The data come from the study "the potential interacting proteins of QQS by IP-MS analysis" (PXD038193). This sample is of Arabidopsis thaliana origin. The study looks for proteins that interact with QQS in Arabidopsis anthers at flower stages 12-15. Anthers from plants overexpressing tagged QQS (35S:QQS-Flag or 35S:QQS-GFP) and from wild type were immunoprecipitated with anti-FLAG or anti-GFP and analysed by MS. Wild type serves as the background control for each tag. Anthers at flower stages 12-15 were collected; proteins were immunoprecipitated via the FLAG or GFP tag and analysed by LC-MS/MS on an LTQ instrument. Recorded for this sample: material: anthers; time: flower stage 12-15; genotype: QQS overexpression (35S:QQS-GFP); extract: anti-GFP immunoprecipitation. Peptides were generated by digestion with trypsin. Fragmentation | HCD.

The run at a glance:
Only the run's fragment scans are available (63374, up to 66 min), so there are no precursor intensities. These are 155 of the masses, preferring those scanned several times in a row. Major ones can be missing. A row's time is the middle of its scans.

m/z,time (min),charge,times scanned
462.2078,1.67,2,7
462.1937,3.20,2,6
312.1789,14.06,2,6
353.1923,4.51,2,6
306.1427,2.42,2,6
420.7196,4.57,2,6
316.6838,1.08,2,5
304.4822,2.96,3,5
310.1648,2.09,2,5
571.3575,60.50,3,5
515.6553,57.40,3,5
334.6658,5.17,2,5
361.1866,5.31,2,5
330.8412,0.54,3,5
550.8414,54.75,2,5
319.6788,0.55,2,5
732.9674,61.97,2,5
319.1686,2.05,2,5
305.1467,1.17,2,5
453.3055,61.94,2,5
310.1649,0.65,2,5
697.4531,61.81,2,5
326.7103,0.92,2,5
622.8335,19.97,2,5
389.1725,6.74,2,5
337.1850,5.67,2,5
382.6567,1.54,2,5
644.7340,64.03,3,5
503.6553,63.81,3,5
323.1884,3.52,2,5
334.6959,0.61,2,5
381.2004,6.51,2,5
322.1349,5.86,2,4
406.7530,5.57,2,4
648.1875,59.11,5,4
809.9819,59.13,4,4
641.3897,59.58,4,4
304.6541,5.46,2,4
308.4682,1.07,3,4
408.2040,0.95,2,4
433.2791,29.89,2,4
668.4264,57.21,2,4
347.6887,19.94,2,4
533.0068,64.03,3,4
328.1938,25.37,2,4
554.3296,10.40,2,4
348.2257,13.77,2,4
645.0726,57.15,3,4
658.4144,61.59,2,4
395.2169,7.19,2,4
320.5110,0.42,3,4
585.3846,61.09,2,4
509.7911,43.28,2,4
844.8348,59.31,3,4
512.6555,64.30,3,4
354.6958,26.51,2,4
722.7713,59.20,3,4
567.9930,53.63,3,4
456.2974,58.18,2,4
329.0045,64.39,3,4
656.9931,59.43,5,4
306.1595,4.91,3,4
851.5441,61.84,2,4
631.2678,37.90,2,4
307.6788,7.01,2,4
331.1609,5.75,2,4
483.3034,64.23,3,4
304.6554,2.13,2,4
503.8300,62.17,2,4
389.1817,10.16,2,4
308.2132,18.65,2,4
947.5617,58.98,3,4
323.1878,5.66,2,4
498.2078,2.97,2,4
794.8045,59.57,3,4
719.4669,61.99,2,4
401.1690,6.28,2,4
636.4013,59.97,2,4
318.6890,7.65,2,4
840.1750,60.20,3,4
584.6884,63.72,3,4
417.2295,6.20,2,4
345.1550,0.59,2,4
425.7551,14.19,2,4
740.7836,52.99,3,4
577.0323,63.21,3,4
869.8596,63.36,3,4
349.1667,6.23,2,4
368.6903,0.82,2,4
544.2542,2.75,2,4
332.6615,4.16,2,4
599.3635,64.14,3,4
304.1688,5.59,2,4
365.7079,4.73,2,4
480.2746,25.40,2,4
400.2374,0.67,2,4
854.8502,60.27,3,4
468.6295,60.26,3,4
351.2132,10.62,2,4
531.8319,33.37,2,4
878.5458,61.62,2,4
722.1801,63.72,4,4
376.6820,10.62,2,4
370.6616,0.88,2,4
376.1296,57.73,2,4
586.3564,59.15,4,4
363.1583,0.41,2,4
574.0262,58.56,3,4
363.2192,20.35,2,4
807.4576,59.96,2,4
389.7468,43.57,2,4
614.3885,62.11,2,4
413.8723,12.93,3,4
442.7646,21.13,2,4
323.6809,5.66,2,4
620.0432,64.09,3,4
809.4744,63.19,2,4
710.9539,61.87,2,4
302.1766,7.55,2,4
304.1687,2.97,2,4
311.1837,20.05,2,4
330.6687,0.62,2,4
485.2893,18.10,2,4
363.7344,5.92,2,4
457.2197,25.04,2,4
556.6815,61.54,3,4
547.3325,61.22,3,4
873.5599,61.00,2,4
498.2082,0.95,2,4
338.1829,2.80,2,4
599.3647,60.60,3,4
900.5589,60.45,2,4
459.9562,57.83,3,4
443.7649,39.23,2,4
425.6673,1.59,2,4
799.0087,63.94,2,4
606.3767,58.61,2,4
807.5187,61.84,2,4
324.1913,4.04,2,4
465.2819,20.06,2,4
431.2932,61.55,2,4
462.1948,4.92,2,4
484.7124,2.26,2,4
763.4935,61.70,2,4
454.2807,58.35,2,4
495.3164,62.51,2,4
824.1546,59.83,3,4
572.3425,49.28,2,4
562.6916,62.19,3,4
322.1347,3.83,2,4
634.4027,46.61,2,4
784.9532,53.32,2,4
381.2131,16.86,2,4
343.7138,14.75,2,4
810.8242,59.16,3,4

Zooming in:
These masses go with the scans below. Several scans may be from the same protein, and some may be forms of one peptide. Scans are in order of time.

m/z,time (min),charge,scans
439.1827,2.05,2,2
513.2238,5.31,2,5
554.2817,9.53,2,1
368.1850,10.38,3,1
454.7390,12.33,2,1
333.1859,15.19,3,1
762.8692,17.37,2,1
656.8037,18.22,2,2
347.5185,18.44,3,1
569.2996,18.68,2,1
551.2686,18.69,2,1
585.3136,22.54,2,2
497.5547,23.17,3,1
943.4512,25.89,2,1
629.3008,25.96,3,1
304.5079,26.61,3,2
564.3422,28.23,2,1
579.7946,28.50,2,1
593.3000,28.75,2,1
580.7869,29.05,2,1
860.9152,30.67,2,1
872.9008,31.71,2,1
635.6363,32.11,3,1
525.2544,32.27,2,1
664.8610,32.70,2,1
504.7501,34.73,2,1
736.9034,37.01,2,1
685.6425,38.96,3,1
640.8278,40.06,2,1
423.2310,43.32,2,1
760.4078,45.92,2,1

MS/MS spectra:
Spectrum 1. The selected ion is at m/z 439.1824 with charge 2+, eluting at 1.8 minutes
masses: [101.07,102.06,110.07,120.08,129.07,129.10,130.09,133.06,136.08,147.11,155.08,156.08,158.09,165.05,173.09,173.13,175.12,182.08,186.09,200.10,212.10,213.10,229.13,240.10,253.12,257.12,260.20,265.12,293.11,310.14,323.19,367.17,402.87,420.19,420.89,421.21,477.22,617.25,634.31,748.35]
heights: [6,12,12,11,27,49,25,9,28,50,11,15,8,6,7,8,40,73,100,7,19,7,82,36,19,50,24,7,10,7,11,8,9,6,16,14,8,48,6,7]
Potential peptides: no reliable match

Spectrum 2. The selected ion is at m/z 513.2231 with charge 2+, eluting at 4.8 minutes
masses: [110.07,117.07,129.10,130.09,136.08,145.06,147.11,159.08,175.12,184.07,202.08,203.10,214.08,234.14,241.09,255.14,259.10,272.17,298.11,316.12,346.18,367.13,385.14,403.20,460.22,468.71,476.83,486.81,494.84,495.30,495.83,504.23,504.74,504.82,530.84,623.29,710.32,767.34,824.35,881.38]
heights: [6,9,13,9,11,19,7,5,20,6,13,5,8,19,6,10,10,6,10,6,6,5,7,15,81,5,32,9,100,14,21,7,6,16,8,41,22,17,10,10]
Potential peptides:
- SGGGGSYGGGGGR, very strong
Source protein: Glycine-rich RNA-binding protein 7 (RBG7, Q03250)
Ions assigned: y1 175.12; y4 346.18; y5 403.20; y6 460.22; y7 623.29; y8 710.32; y9 767.34; y10 824.35; y11 881.38; b2 145.06; b3 202.08; b4 259.10; b5 316.12; b3-H2O 184.07; b4-H2O 241.09; b5-H2O 298.11; b6-H2O 385.14; a2 117.07; imm Y 136.08

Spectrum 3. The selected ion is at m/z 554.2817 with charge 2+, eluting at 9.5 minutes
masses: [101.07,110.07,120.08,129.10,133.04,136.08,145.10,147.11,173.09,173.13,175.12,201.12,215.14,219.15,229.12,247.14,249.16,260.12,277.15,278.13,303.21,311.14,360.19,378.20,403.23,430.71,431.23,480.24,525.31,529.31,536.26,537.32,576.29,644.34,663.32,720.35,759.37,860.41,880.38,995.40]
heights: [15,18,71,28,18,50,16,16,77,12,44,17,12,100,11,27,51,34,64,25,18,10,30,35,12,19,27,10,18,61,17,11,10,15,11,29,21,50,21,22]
Potential peptides: no confident match

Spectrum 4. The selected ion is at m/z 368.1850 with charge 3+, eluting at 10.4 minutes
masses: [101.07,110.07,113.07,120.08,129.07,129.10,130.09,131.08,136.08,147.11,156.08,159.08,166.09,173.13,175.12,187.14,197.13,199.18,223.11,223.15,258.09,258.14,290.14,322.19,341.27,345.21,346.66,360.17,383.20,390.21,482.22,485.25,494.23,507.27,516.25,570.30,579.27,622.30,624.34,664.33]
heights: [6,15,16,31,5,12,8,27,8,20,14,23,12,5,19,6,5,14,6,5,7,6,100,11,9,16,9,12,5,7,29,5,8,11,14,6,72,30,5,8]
Potential peptides:
- ASRPWDTNR, weak
Source protein: 3-oxoacyl-[acyl-carrier-protein] synthase II, chloroplastic (KAS2, Q9C9P4), if the peptide is right
Ions assigned: y1 175.12; y3 390.21; y8++ 516.25; b2 159.08; a2 131.08

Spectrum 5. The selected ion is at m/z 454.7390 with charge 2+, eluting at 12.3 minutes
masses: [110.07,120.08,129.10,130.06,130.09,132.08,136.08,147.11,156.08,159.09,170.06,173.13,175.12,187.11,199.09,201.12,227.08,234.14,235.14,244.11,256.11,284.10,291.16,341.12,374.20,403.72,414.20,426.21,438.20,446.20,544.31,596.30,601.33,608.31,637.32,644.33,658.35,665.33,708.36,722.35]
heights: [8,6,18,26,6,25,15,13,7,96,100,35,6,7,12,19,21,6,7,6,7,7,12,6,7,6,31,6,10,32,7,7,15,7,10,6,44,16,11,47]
Potential peptides:
- SLAPTYEK, weak
Source protein: Protein disulfide-isomerase like 2-1 (PDIL2-1, O22263), if the peptide is right
Ions assigned: y1 147.11; y5 637.32; y6 708.36; b2 201.12; y1-H2O 129.10; y1-NH3 130.09; a2 173.13; imm Y 136.08
Apparently also in the isolation window: WGGGIM[Oxidation]GSK (2+, m/z 454.72): y2 234.14; b2 244.11; y3 291.16; y4 438.20; y6 608.31; y7 665.33; y8 722.35

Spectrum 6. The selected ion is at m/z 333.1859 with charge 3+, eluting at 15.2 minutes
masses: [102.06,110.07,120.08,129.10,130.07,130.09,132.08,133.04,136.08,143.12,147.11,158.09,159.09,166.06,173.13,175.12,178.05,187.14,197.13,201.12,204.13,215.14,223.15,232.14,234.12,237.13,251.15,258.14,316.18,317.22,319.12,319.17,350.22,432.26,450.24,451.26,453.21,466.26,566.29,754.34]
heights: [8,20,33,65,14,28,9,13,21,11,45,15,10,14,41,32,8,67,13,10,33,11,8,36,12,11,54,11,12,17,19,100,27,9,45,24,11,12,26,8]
Potential peptides:
- TLDHVLSGR, strong
Source protein: DUF4704 domain-containing protein (AXX17_At3g55300, A0A178V7K5)
Ions assigned: y1 175.12; y2 232.14; y3 319.17; y4 432.26; b2 215.14; b5 566.29; y1-NH3 158.09; b2-H2O 197.13; a2 187.14; int. LSG 258.14; int. HVL 350.22; imm H 110.07

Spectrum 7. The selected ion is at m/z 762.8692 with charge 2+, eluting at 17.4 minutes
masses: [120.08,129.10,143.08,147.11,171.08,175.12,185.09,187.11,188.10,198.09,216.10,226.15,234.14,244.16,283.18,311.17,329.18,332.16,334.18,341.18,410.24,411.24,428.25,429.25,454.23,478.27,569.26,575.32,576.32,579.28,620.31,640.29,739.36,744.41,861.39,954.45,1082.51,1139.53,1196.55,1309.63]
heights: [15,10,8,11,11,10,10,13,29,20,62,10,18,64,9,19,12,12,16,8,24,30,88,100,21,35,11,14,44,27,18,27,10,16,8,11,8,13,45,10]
Potential peptides:
- NTLGGGANTVADGYSK, very strong
Source protein: Aquaporin PIP2-7 (PIP2-7, P93004)
Ions assigned: y1 147.11; y2 234.14; y4 454.23; y5 569.26; y6 640.29; y7 739.36; y9 954.45; y11 1082.51; y12 1139.53; y13 1196.55; y14 1309.63; b2 216.10; b3 329.18; y1-H2O 129.10; b2-H2O 198.09; b3-H2O 311.17; a2 188.10

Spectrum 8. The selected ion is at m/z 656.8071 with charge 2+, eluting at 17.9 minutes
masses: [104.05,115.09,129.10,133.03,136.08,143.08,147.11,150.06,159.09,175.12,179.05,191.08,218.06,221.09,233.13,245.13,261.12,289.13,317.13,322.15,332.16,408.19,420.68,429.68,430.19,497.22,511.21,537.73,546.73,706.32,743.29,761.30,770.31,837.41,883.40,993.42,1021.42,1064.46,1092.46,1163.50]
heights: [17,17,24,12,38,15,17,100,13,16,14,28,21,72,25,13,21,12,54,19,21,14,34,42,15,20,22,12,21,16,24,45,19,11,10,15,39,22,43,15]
Potential peptides:
- C[Carbamidomethyl]GVLIGSAM[Oxidation]GGM[Oxidation]K, very strong
Source protein: 3-oxoacyl-[acyl-carrier-protein] synthase II, chloroplastic (KAS2, Q9C9P4)
Ions assigned: y1 147.11; y4 408.19; y8 770.31; y9 883.40; b2 218.06; b3 317.13; y1-H2O 129.10; y8-CH4SO 706.32; a3 289.13; imm M 104.05

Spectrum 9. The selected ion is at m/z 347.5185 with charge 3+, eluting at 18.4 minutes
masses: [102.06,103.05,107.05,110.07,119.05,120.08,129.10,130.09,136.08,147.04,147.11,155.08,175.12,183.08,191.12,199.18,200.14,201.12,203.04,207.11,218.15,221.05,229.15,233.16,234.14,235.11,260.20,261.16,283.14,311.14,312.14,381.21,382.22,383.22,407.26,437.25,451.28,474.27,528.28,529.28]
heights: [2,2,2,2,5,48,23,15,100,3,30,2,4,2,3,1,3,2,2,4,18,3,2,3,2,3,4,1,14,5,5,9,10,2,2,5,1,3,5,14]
Potential peptides:
- FKDENFIK, very strong
Source protein: Peptidyl-prolyl cis-trans isomerase CYP19-1 (CYP19-1, Q38900) (or a close relative)
Ions assigned: y1 147.11; y2 260.20; y3 407.26; y4++ 261.16; y1-H2O 129.10; y1-NH3 130.09; imm E 102.06; imm F 120.08

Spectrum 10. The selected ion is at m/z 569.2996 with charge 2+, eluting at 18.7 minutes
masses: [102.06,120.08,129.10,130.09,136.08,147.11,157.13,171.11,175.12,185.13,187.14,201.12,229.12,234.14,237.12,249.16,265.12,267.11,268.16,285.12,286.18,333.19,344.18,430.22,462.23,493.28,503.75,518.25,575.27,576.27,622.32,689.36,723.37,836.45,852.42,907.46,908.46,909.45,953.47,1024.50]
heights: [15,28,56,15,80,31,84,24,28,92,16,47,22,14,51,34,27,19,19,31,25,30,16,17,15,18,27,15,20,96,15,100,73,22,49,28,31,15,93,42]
Potential peptides:
- IATYLNEGTR, very strong
Source protein: Kinase family with ARM repeat domain-containing protein (CTEXP, F4II29)
Ions assigned: y1 175.12; y3 333.19; y4 462.23; y5 576.27; y6 689.36; y7 852.42; y8 953.47; y9 1024.50; b2 185.13; b3 286.18; y9-H2O++ 503.75; b3-H2O 268.16; a2 157.13; int. TY-CO 237.12; int. TY 265.12; imm E 102.06; imm Y 136.08

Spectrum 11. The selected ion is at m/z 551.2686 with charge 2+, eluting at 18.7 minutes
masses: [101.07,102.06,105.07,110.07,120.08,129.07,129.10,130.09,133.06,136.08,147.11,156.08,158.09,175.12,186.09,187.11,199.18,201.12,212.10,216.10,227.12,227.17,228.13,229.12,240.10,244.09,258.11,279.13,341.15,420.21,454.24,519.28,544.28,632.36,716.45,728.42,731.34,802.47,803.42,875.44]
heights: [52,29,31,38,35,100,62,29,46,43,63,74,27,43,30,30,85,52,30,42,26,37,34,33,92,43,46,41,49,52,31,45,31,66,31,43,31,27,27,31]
Potential peptides:
- EQINYINAH, very strong
Source protein: 3-oxoacyl-[acyl-carrier-protein] synthase II, chloroplastic (KAS2, Q9C9P4)
Ions assigned: y1 156.08; y2 227.12; y3 341.15; y4 454.24; y6 731.34; b2 258.11; b2-H2O 240.10; a1 102.06; imm Q 101.07; imm H 110.07; imm Y 136.08

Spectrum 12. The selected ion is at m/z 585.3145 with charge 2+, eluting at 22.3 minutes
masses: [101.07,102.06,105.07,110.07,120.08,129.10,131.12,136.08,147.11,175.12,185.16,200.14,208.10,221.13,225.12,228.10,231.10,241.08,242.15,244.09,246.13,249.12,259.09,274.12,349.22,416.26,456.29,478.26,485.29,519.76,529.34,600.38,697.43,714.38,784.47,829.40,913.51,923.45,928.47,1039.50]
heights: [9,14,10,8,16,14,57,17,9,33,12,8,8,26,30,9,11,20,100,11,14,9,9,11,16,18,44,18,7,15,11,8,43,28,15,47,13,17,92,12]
Potential peptides:
- LQVDEEPAIR, very strong
Source protein: Kinase family with ARM repeat domain-containing protein (CTEXP, F4II29)
Ions assigned: y1 175.12; y4 456.29; y6 714.38; y7 829.40; y8 928.47; b2 242.15; y9-NH3 1039.50; y9-H2O++ 519.76; b2-NH3 225.12; int. EE-CO 231.10; int. EE-H2O 241.08; int. EE 259.09; imm Q 101.07; imm E 102.06

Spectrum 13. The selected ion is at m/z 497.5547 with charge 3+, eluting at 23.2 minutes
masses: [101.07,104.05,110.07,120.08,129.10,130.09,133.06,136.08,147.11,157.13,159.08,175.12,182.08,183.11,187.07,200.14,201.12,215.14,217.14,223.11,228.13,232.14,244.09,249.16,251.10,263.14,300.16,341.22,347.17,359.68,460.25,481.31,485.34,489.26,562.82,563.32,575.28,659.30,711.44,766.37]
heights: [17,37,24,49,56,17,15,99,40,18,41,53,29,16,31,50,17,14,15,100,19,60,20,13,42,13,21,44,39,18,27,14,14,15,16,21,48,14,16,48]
Potential peptides:
- DAIEGMNGQDLDGR, very strong
Source protein: Glycine-rich RNA-binding protein 7 (RBG7, Q03250)
Ions assigned: y1 175.12; y2 232.14; y3 347.17; y4 460.25; y5 575.28; b2 187.07; b3 300.16; a2 159.08; imm Q 101.07; imm M 104.05

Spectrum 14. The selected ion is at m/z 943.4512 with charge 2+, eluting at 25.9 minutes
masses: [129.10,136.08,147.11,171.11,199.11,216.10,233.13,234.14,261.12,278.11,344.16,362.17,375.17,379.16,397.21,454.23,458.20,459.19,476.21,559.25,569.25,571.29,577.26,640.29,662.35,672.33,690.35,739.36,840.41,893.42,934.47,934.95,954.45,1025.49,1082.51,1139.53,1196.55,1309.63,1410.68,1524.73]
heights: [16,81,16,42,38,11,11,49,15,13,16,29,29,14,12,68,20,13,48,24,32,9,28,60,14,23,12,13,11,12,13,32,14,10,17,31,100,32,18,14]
Against scan 7, this peptide measures about 361.16 Da heavier. Recurring here: scan 7's y5, y6, y7, y9, y11, y12, y13 and y14. Moved by the same mass: scan 7's b2 to 577.26 (b5 here), b3 to 690.35 (b6 here).
Potential peptides:
- TPYNTLGGGANTVADGYSK, very strong
Source protein: Aquaporin PIP2-7 (PIP2-7, P93004)
Ions assigned: y1 147.11; y2 234.14; y3 397.21; y4 454.23; y5 569.25; y6 640.29; y7 739.36; y8 840.41; y9 954.45; y10 1025.49; y11 1082.51; y12 1139.53; y13 1196.55; y14 1309.63; y15 1410.68; y16 1524.73; b2 199.11; b3 362.17; b4 476.21; b5 577.26; b6 690.35; y1-H2O 129.10; b3-H2O 344.16; b4-H2O 458.20; b4-NH3 459.19; b5-H2O 559.25; b6-H2O 672.33; a2 171.11; a6 662.35; int. NT 216.10; int. PY-CO 233.13; int. PY 261.12; int. YN 278.11; int. PYN 375.17; int. YNT 379.16; imm Y 136.08

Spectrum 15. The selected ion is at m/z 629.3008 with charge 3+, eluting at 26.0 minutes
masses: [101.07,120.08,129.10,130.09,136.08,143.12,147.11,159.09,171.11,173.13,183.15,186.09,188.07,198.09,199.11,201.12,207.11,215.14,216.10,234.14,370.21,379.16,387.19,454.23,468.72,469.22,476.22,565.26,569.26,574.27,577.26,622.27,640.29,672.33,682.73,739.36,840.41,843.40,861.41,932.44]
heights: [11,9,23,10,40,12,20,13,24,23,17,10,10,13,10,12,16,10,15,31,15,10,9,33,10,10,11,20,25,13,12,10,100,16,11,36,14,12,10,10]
The same neutral mass as scan 14, in a different charge state and at about the same time. Shared peaks include that scan's b5, y1, y2, y4, y5, y6, y7 and y8.
Potential peptides:
- TPYNTLGGGANTVADGYSK, very strong
Source protein: Aquaporin PIP2-7 (PIP2-7, P93004)
Ions assigned: y1 147.11; y2 234.14; y4 454.23; y5 569.26; y6 640.29; y7 739.36; y8 840.41; b2 199.11; b4 476.22; b5 577.26; b9 861.41; b10 932.44; y1-H2O 129.10; y1-NH3 130.09; y9-H2O++ 468.72; b6-H2O 672.33; b9-H2O 843.40; a2 171.11; int. TV-CO 173.13; int. AN 186.09; int. NT-H2O 198.09; int. TV 201.12; int. TL 215.14; int. NT 216.10; int. YNT 379.16; int. TVAD 387.19; imm Y 136.08; y9-H2O++ isotope 469.22

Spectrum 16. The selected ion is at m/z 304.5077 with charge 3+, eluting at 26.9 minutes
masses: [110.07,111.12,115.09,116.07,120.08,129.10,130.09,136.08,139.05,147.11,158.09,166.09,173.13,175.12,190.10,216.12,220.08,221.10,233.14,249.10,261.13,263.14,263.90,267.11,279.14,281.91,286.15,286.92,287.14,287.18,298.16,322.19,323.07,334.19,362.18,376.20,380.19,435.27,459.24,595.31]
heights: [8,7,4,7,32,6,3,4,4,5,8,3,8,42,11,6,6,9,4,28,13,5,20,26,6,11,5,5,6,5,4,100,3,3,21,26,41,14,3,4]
Potential peptides:
- EHIPLFR, very strong
Source protein: Protochlorophyllide reductase B, chloroplastic (PORB, P21218) (or a close relative)
Ions assigned: y1 175.12; y2 322.19; y3 435.27; b2 267.11; b3 380.19; y1-NH3 158.09; b2-H2O 249.10; b3-H2O 362.18; b4-H2O 459.24; imm H 110.07; imm F 120.08

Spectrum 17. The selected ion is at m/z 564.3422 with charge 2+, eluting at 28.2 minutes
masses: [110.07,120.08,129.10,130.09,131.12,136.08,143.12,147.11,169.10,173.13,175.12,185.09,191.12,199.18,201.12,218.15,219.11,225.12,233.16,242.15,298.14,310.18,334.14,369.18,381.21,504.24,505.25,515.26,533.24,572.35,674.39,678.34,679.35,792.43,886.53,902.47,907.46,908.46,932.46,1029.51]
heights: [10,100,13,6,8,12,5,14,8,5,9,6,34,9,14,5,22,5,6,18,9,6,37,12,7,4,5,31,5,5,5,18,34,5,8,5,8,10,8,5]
Potential peptides:
- LQLVTAQINK, strong
Source protein: Small-subunit processome Utp12 domain-containing protein (AXX17_At5g10940, A0A178UCI2)
Ions assigned: y1 147.11; y6 674.39; y8 886.53; b2 242.15; y1-H2O 129.10; y1-NH3 130.09; b2-NH3 225.12

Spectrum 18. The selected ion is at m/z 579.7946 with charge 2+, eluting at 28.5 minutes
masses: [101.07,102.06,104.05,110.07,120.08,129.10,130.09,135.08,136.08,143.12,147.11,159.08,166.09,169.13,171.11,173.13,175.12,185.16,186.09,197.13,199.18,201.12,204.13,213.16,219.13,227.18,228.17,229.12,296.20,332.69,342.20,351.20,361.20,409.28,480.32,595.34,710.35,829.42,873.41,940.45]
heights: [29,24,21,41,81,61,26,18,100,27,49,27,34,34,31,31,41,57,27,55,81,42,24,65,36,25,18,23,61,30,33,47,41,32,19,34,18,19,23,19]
Potential peptides:
- PVVIADC[Carbamidomethyl]GQIS, very strong
Source protein: Peptidyl-prolyl cis-trans isomerase CYP19-1 (CYP19-1, Q38900)
Ions assigned: y2 219.13; b2 197.13; b3 296.20; b4 409.28; b5 480.32; b6 595.34; b9 940.45; y2-H2O 201.12; a2 169.13; imm Q 101.07

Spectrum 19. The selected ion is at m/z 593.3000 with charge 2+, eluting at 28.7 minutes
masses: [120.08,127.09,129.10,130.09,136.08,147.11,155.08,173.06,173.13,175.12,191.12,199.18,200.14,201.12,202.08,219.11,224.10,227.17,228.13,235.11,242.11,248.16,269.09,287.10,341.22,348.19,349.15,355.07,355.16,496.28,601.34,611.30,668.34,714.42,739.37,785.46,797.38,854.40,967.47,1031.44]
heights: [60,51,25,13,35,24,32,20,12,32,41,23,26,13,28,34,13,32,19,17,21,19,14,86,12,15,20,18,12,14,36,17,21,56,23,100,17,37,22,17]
Potential peptides:
- AFIDAGYVSSR, very strong
Source protein: Jasmonoyl--L-amino acid synthetase JAR1 (JAR1, Q9SKE2)
Ions assigned: y1 175.12; y6 668.34; y7 739.37; y8 854.40; b2 219.11; a2 191.12; imm F 120.08; imm Y 136.08
Apparently also in the isolation window: GPSM[Oxidation]WDTFTK (2+, m/z 593.26): y1 147.11; b2 155.08; b3 242.11; y2 248.16; y4 496.28; y5 611.30; y6 797.38; y8 1031.44

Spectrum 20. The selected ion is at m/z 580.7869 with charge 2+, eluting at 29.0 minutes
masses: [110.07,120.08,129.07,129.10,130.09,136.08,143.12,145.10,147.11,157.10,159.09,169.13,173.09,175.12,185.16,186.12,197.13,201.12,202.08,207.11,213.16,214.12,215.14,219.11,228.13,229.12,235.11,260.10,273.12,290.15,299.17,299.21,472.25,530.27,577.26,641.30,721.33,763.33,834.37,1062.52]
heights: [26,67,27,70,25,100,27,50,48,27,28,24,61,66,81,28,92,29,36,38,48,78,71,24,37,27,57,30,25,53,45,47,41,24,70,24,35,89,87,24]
Potential peptides:
- VGGLAWATDDR, very strong
Source protein: Glycine-rich RNA-binding protein 7 (RBG7, Q03250)
Ions assigned: y1 175.12; y2 290.15; y5 577.26; y6 763.33; y7 834.37; b2 157.10; b3 214.12; y2-NH3 273.12; a2 129.10; a3 186.12; int. GGL 228.13; int. GGLA 299.17; imm W 159.09

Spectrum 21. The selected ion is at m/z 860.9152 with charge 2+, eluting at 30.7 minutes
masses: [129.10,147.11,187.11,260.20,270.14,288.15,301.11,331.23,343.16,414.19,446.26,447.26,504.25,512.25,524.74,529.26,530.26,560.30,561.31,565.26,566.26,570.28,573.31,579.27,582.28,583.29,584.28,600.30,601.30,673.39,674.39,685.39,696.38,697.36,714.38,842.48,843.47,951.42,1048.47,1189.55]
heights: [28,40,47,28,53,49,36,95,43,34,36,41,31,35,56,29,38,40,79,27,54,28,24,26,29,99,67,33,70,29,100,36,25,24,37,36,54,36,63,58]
Potential peptides:
- TSVMLGC[Carbamidomethyl]GETPDQVVK, strong
Source protein: Lipoyl synthase, mitochondrial (LIP1, Q9ZWT1)
Ions assigned: y1 147.11; y6 685.39; y11 1189.55; b3 288.15; y1-H2O 129.10; b3-H2O 270.14

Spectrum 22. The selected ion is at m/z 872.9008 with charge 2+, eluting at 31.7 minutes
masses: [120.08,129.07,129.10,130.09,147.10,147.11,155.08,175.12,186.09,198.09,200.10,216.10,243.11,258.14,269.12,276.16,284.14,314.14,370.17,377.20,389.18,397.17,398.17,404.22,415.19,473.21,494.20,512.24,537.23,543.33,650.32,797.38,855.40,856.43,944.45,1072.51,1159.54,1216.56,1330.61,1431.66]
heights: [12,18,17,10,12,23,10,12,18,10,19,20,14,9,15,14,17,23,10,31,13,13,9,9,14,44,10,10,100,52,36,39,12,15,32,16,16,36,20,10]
Potential peptides:
- AGANTNGSQFFIC[Carbamidomethyl]TEK, very strong
Source protein: Peptidyl-prolyl cis-trans isomerase CYP19-1 (CYP19-1, Q38900)
Ions assigned: y1 147.11; y2 276.16; y3 377.20; y4 537.23; y5 650.32; y6 797.38; y7 944.45; y8 1072.51; y9 1159.54; y10 1216.56; y11 1330.61; y12 1431.66; b2 129.07; b3 200.10; b4 314.14; b5 415.19; y1-H2O 129.10; y1-NH3 130.09; y2-H2O 258.14; b5-NH3 398.17; int. AN 186.09; int. NT-H2O 198.09; int. NT 216.10; int. GAN 243.11; imm F 120.08

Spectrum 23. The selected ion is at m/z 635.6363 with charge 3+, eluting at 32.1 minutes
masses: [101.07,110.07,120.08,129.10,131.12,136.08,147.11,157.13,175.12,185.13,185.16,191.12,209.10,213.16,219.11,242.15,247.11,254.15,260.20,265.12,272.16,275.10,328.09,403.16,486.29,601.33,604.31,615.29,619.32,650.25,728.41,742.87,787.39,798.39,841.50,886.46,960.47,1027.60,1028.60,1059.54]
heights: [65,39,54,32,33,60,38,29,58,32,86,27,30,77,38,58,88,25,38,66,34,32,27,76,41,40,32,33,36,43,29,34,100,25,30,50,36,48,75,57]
Potential peptides:
- EYQALAHC[Carbamidomethyl]FGQNPELK, strong
Source protein: 3-oxoacyl-[acyl-carrier-protein] synthase II, chloroplastic (KAS2, Q9C9P4)
Ions assigned: y1 147.11; y2 260.20; y4 486.29; y10++ 615.29; y13++ 742.87; y1-H2O 129.10; y14-NH3++ 798.39; b2-H2O 275.10; b3-H2O 403.16; a2 265.12; imm Q 101.07; imm H 110.07; imm F 120.08; imm Y 136.08
Apparently also in the isolation window: LASLVGEPLSER (2+, m/z 635.85): y1 175.12; b2 185.13; b3 272.16; y5 601.33; y7 787.39; y8 886.46

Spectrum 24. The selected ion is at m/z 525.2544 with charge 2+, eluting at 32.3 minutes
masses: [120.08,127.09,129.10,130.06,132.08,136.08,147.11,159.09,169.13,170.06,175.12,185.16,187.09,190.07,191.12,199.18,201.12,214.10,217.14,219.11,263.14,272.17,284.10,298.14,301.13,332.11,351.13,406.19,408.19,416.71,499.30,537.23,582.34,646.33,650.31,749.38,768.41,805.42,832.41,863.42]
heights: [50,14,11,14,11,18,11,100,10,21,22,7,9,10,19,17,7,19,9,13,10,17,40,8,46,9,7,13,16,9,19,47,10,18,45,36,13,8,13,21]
Potential peptides:
- WNVIMAC[Carbamidomethyl]R, very strong
Source protein: Protochlorophyllide reductase B, chloroplastic (PORB, P21218)
Ions assigned: y1 175.12; y3 406.19; y4 537.23; y5 650.31; y6 749.38; y7 863.42; b2 301.13; b2-NH3 284.10; imm W 159.09

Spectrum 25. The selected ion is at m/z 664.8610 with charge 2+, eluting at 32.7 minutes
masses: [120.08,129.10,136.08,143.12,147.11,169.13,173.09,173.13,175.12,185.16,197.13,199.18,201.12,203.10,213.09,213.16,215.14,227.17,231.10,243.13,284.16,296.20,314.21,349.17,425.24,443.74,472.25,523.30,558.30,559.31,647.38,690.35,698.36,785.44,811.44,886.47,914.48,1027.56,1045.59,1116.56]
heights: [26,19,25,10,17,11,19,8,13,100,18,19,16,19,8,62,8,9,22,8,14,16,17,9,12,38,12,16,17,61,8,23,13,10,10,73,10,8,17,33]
Potential peptides:
- IVTEPVMPLSDK, very strong
Source protein: Kinase family with ARM repeat domain-containing protein (CTEXP, F4II29)
Ions assigned: y1 147.11; y3 349.17; y5 559.31; y6 690.35; y8 886.47; y8++ 443.74; y10 1116.56; b2 213.16; b3 314.21; y1-H2O 129.10; b3-H2O 296.20; b4-H2O 425.24; a2 185.16; int. PV-CO 169.13; int. VT-CO 173.13; int. PV 197.13; int. VT 201.12; int. TE-CO 203.10; int. TE-H2O 213.09; int. TE 231.10

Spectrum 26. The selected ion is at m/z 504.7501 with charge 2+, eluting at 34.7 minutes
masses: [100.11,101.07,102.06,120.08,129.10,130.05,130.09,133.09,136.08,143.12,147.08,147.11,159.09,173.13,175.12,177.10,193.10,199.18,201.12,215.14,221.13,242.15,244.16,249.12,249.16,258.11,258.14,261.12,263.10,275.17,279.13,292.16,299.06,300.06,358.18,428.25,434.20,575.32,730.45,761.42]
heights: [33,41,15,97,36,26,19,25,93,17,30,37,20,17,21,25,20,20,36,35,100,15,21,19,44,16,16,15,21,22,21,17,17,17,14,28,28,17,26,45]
Potential peptides:
- GFC[Carbamidomethyl]DLLQR, weak
Source protein: RING-type E3 ubiquitin transferase (At1g52780, F4IEK8), if the peptide is right
Ions assigned: y1 175.12; a2 177.10; imm Q 101.07; imm F 120.08

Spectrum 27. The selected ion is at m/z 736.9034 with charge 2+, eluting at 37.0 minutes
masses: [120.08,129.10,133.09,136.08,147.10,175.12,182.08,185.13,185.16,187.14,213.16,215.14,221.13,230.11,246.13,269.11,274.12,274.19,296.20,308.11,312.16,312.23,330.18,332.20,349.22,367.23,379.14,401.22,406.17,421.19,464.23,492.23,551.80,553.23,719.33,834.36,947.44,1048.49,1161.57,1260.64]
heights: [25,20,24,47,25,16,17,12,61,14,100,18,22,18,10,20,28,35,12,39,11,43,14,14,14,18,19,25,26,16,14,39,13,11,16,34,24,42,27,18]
Potential peptides:
- IVVLTIDQDSDVR, very strong
Source protein: Kinase family with ARM repeat domain-containing protein (CTEXP, F4II29)
Ions assigned: y1 175.12; y2 274.19; y6 719.33; y7 834.36; y8 947.44; y9 1048.49; y10 1161.57; y11 1260.64; b2 213.16; b3 312.23; a2 185.16; int. LT-CO 187.14; int. LT 215.14

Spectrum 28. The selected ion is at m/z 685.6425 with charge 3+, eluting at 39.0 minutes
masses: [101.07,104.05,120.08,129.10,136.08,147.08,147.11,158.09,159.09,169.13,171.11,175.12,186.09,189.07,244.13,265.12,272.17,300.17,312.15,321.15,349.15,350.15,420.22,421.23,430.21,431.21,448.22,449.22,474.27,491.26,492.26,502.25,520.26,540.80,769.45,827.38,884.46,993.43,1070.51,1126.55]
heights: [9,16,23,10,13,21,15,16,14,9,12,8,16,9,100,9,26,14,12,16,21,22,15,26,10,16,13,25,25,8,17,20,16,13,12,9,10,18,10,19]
Potential peptides:
- NASASFENQLSEEASDVEK, weak
Source protein: Protochlorophyllide reductase B, chloroplastic (PORB, P21218), if the peptide is right
Ions assigned: y1 147.11; y9 993.43; b2 186.09; y1-H2O 129.10; a2 158.09; imm Q 101.07; imm F 120.08

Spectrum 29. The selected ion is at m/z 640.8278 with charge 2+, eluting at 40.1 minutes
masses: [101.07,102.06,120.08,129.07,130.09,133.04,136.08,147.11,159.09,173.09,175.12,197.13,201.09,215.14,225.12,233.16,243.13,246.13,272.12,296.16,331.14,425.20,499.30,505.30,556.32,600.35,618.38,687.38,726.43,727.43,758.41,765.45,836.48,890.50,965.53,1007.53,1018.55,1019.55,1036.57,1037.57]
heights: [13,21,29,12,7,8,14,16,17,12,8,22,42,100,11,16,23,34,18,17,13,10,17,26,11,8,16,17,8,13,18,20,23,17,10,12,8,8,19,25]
Potential peptides:
- C[Carbamidomethyl]LGAIC[Carbamidomethyl]GVGFVK, weak
- AGADEADKVYLK isolated at M+1, very weak
Source protein: Aquaporin PIP2-7 (PIP2-7, P93004) (or a close relative), if the peptide is right
Ions assigned for the first candidate: y1 147.11; y10 1007.53; b3 331.14; y1-NH3 130.09; a1 133.04; a2 246.13; imm F 120.08

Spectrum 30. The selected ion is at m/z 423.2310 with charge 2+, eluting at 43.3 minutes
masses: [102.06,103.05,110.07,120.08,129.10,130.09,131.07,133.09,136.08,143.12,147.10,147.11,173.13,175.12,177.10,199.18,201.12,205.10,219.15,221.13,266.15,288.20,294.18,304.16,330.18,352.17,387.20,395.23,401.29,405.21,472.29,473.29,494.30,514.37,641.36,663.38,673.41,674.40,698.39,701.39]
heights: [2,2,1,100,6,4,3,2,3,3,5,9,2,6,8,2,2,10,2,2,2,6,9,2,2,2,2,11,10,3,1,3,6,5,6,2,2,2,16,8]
Potential peptides:
- FGFVTFK, very strong
Source protein: Glycine-rich RNA-binding protein 7 (RBG7, Q03250) (or a close relative)
Ions assigned: y1 147.11; y2 294.18; y3 395.23; y4 494.30; y5 641.36; y6 698.39; b2 205.10; b3 352.17; y1-H2O 129.10; y1-NH3 130.09; a2 177.10; int. VT-CO 173.13; int. VT 201.12; int. GFV 304.16; int. GFVT 405.21; imm F 120.08

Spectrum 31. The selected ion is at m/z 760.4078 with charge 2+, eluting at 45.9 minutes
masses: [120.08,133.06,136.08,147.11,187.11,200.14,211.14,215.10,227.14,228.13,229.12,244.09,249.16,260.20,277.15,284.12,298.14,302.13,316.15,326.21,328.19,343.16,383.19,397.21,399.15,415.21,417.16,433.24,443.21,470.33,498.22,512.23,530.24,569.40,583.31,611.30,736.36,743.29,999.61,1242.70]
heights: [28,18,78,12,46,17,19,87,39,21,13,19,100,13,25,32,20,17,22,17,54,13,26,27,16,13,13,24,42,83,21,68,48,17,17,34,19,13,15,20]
Potential peptides: no confident match

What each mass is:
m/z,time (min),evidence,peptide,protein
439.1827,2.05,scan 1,unknown,-
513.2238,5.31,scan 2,SGGGGSYGGGGGR,RBG7
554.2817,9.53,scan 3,unknown,-
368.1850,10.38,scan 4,ASRPWDTNR (uncertain),"KAS2, if the peptide is right"
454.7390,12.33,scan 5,SLAPTYEK (uncertain),"PDIL2-1, if the peptide is right"
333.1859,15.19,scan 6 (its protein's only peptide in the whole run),TLDHVLSGR,DUF4704 domain-containing protein (A0A178V7K5) (rests on one peptide)
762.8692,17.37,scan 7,NTLGGGANTVADGYSK,PIP2-7
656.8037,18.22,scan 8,C[Carbamidomethyl]GVLIGSAM[Oxidation]GGM[Oxidation]K,KAS2
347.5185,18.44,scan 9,FKDENFIK,CYP19-1 (or a close relative)
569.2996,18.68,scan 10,IATYLNEGTR,CTEXP
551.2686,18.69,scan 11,EQINYINAH,KAS2
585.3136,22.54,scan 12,LQVDEEPAIR,CTEXP
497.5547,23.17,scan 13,DAIEGMNGQDLDGR,RBG7
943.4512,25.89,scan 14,TPYNTLGGGANTVADGYSK,PIP2-7
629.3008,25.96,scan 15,TPYNTLGGGANTVADGYSK,PIP2-7
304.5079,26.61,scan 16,EHIPLFR,PORB (or a close relative)
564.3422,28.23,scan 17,LQLVTAQINK,Small-subunit processome Utp12 domain-containing protein (A0A178UCI2)
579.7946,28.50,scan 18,PVVIADC[Carbamidomethyl]GQIS,CYP19-1
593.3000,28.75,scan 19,AFIDAGYVSSR,JAR1
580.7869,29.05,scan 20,VGGLAWATDDR,RBG7
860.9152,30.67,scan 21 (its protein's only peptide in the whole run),TSVMLGC[Carbamidomethyl]GETPDQVVK,LIP1 (rests on one peptide)
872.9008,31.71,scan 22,AGANTNGSQFFIC[Carbamidomethyl]TEK,CYP19-1
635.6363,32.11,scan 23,EYQALAHC[Carbamidomethyl]FGQNPELK,KAS2
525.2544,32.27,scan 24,WNVIMAC[Carbamidomethyl]R,PORB
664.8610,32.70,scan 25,IVTEPVMPLSDK,CTEXP
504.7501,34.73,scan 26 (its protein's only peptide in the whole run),GFC[Carbamidomethyl]DLLQR (uncertain),"RING-type E3 ubiquitin transferase (F4IEK8), if the peptide is right (rests on one peptide)"
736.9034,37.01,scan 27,IVVLTIDQDSDVR,CTEXP
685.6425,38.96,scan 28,NASASFENQLSEEASDVEK (uncertain),"PORB, if the peptide is right"
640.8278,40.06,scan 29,C[Carbamidomethyl]LGAIC[Carbamidomethyl]GVGFVK (uncertain),"PIP2-7 (or a close relative), if the peptide is right"
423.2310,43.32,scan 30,FGFVTFK,RBG7 (or a close relative)
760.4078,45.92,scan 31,unknown,-

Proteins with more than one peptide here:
- Scans 2, 13, 20 and 30: 4 peptides of Glycine-rich RNA-binding protein 7 (RBG7, Q03250). These scans cover residues 12-22, 51-57, 64-77 and 112-124 of its 176 residues. 1 of the peptides could also come from a close relative.
- Scans 7, 14 and 15: 2 peptides of Aquaporin PIP2-7 (PIP2-7, P93004). These scans cover residues 142-160 of its 280 residues. Scan 29 may belong here too.
- Scans 8, 11 and 23: 3 peptides of 3-oxoacyl-[acyl-carrier-protein] synthase II, chloroplastic (KAS2, Q9C9P4). These scans cover residues 230-242, 424-432 and 443-458 of its 541 residues. Scan 4 may belong here too.
- Scans 9, 18 and 22: 3 peptides of Peptidyl-prolyl cis-trans isomerase CYP19-1 (CYP19-1, Q38900). These scans cover residues 91-98, 111-126 and 163-173 of its 173 residues. 1 of the peptides could also come from a close relative.
- Scans 10, 12, 25 and 27: 4 peptides of Kinase family with ARM repeat domain-containing protein (CTEXP, F4II29). These scans cover residues 104-115, 451-460, 470-479 and 527-539 of its 798 residues.
- Scans 16 and 24: 2 peptides of Protochlorophyllide reductase B, chloroplastic (PORB, P21218). These scans cover residues 114-121 and 318-324 of its 401 residues. 1 of the peptides could also come from a close relative. Scan 28 may belong here too.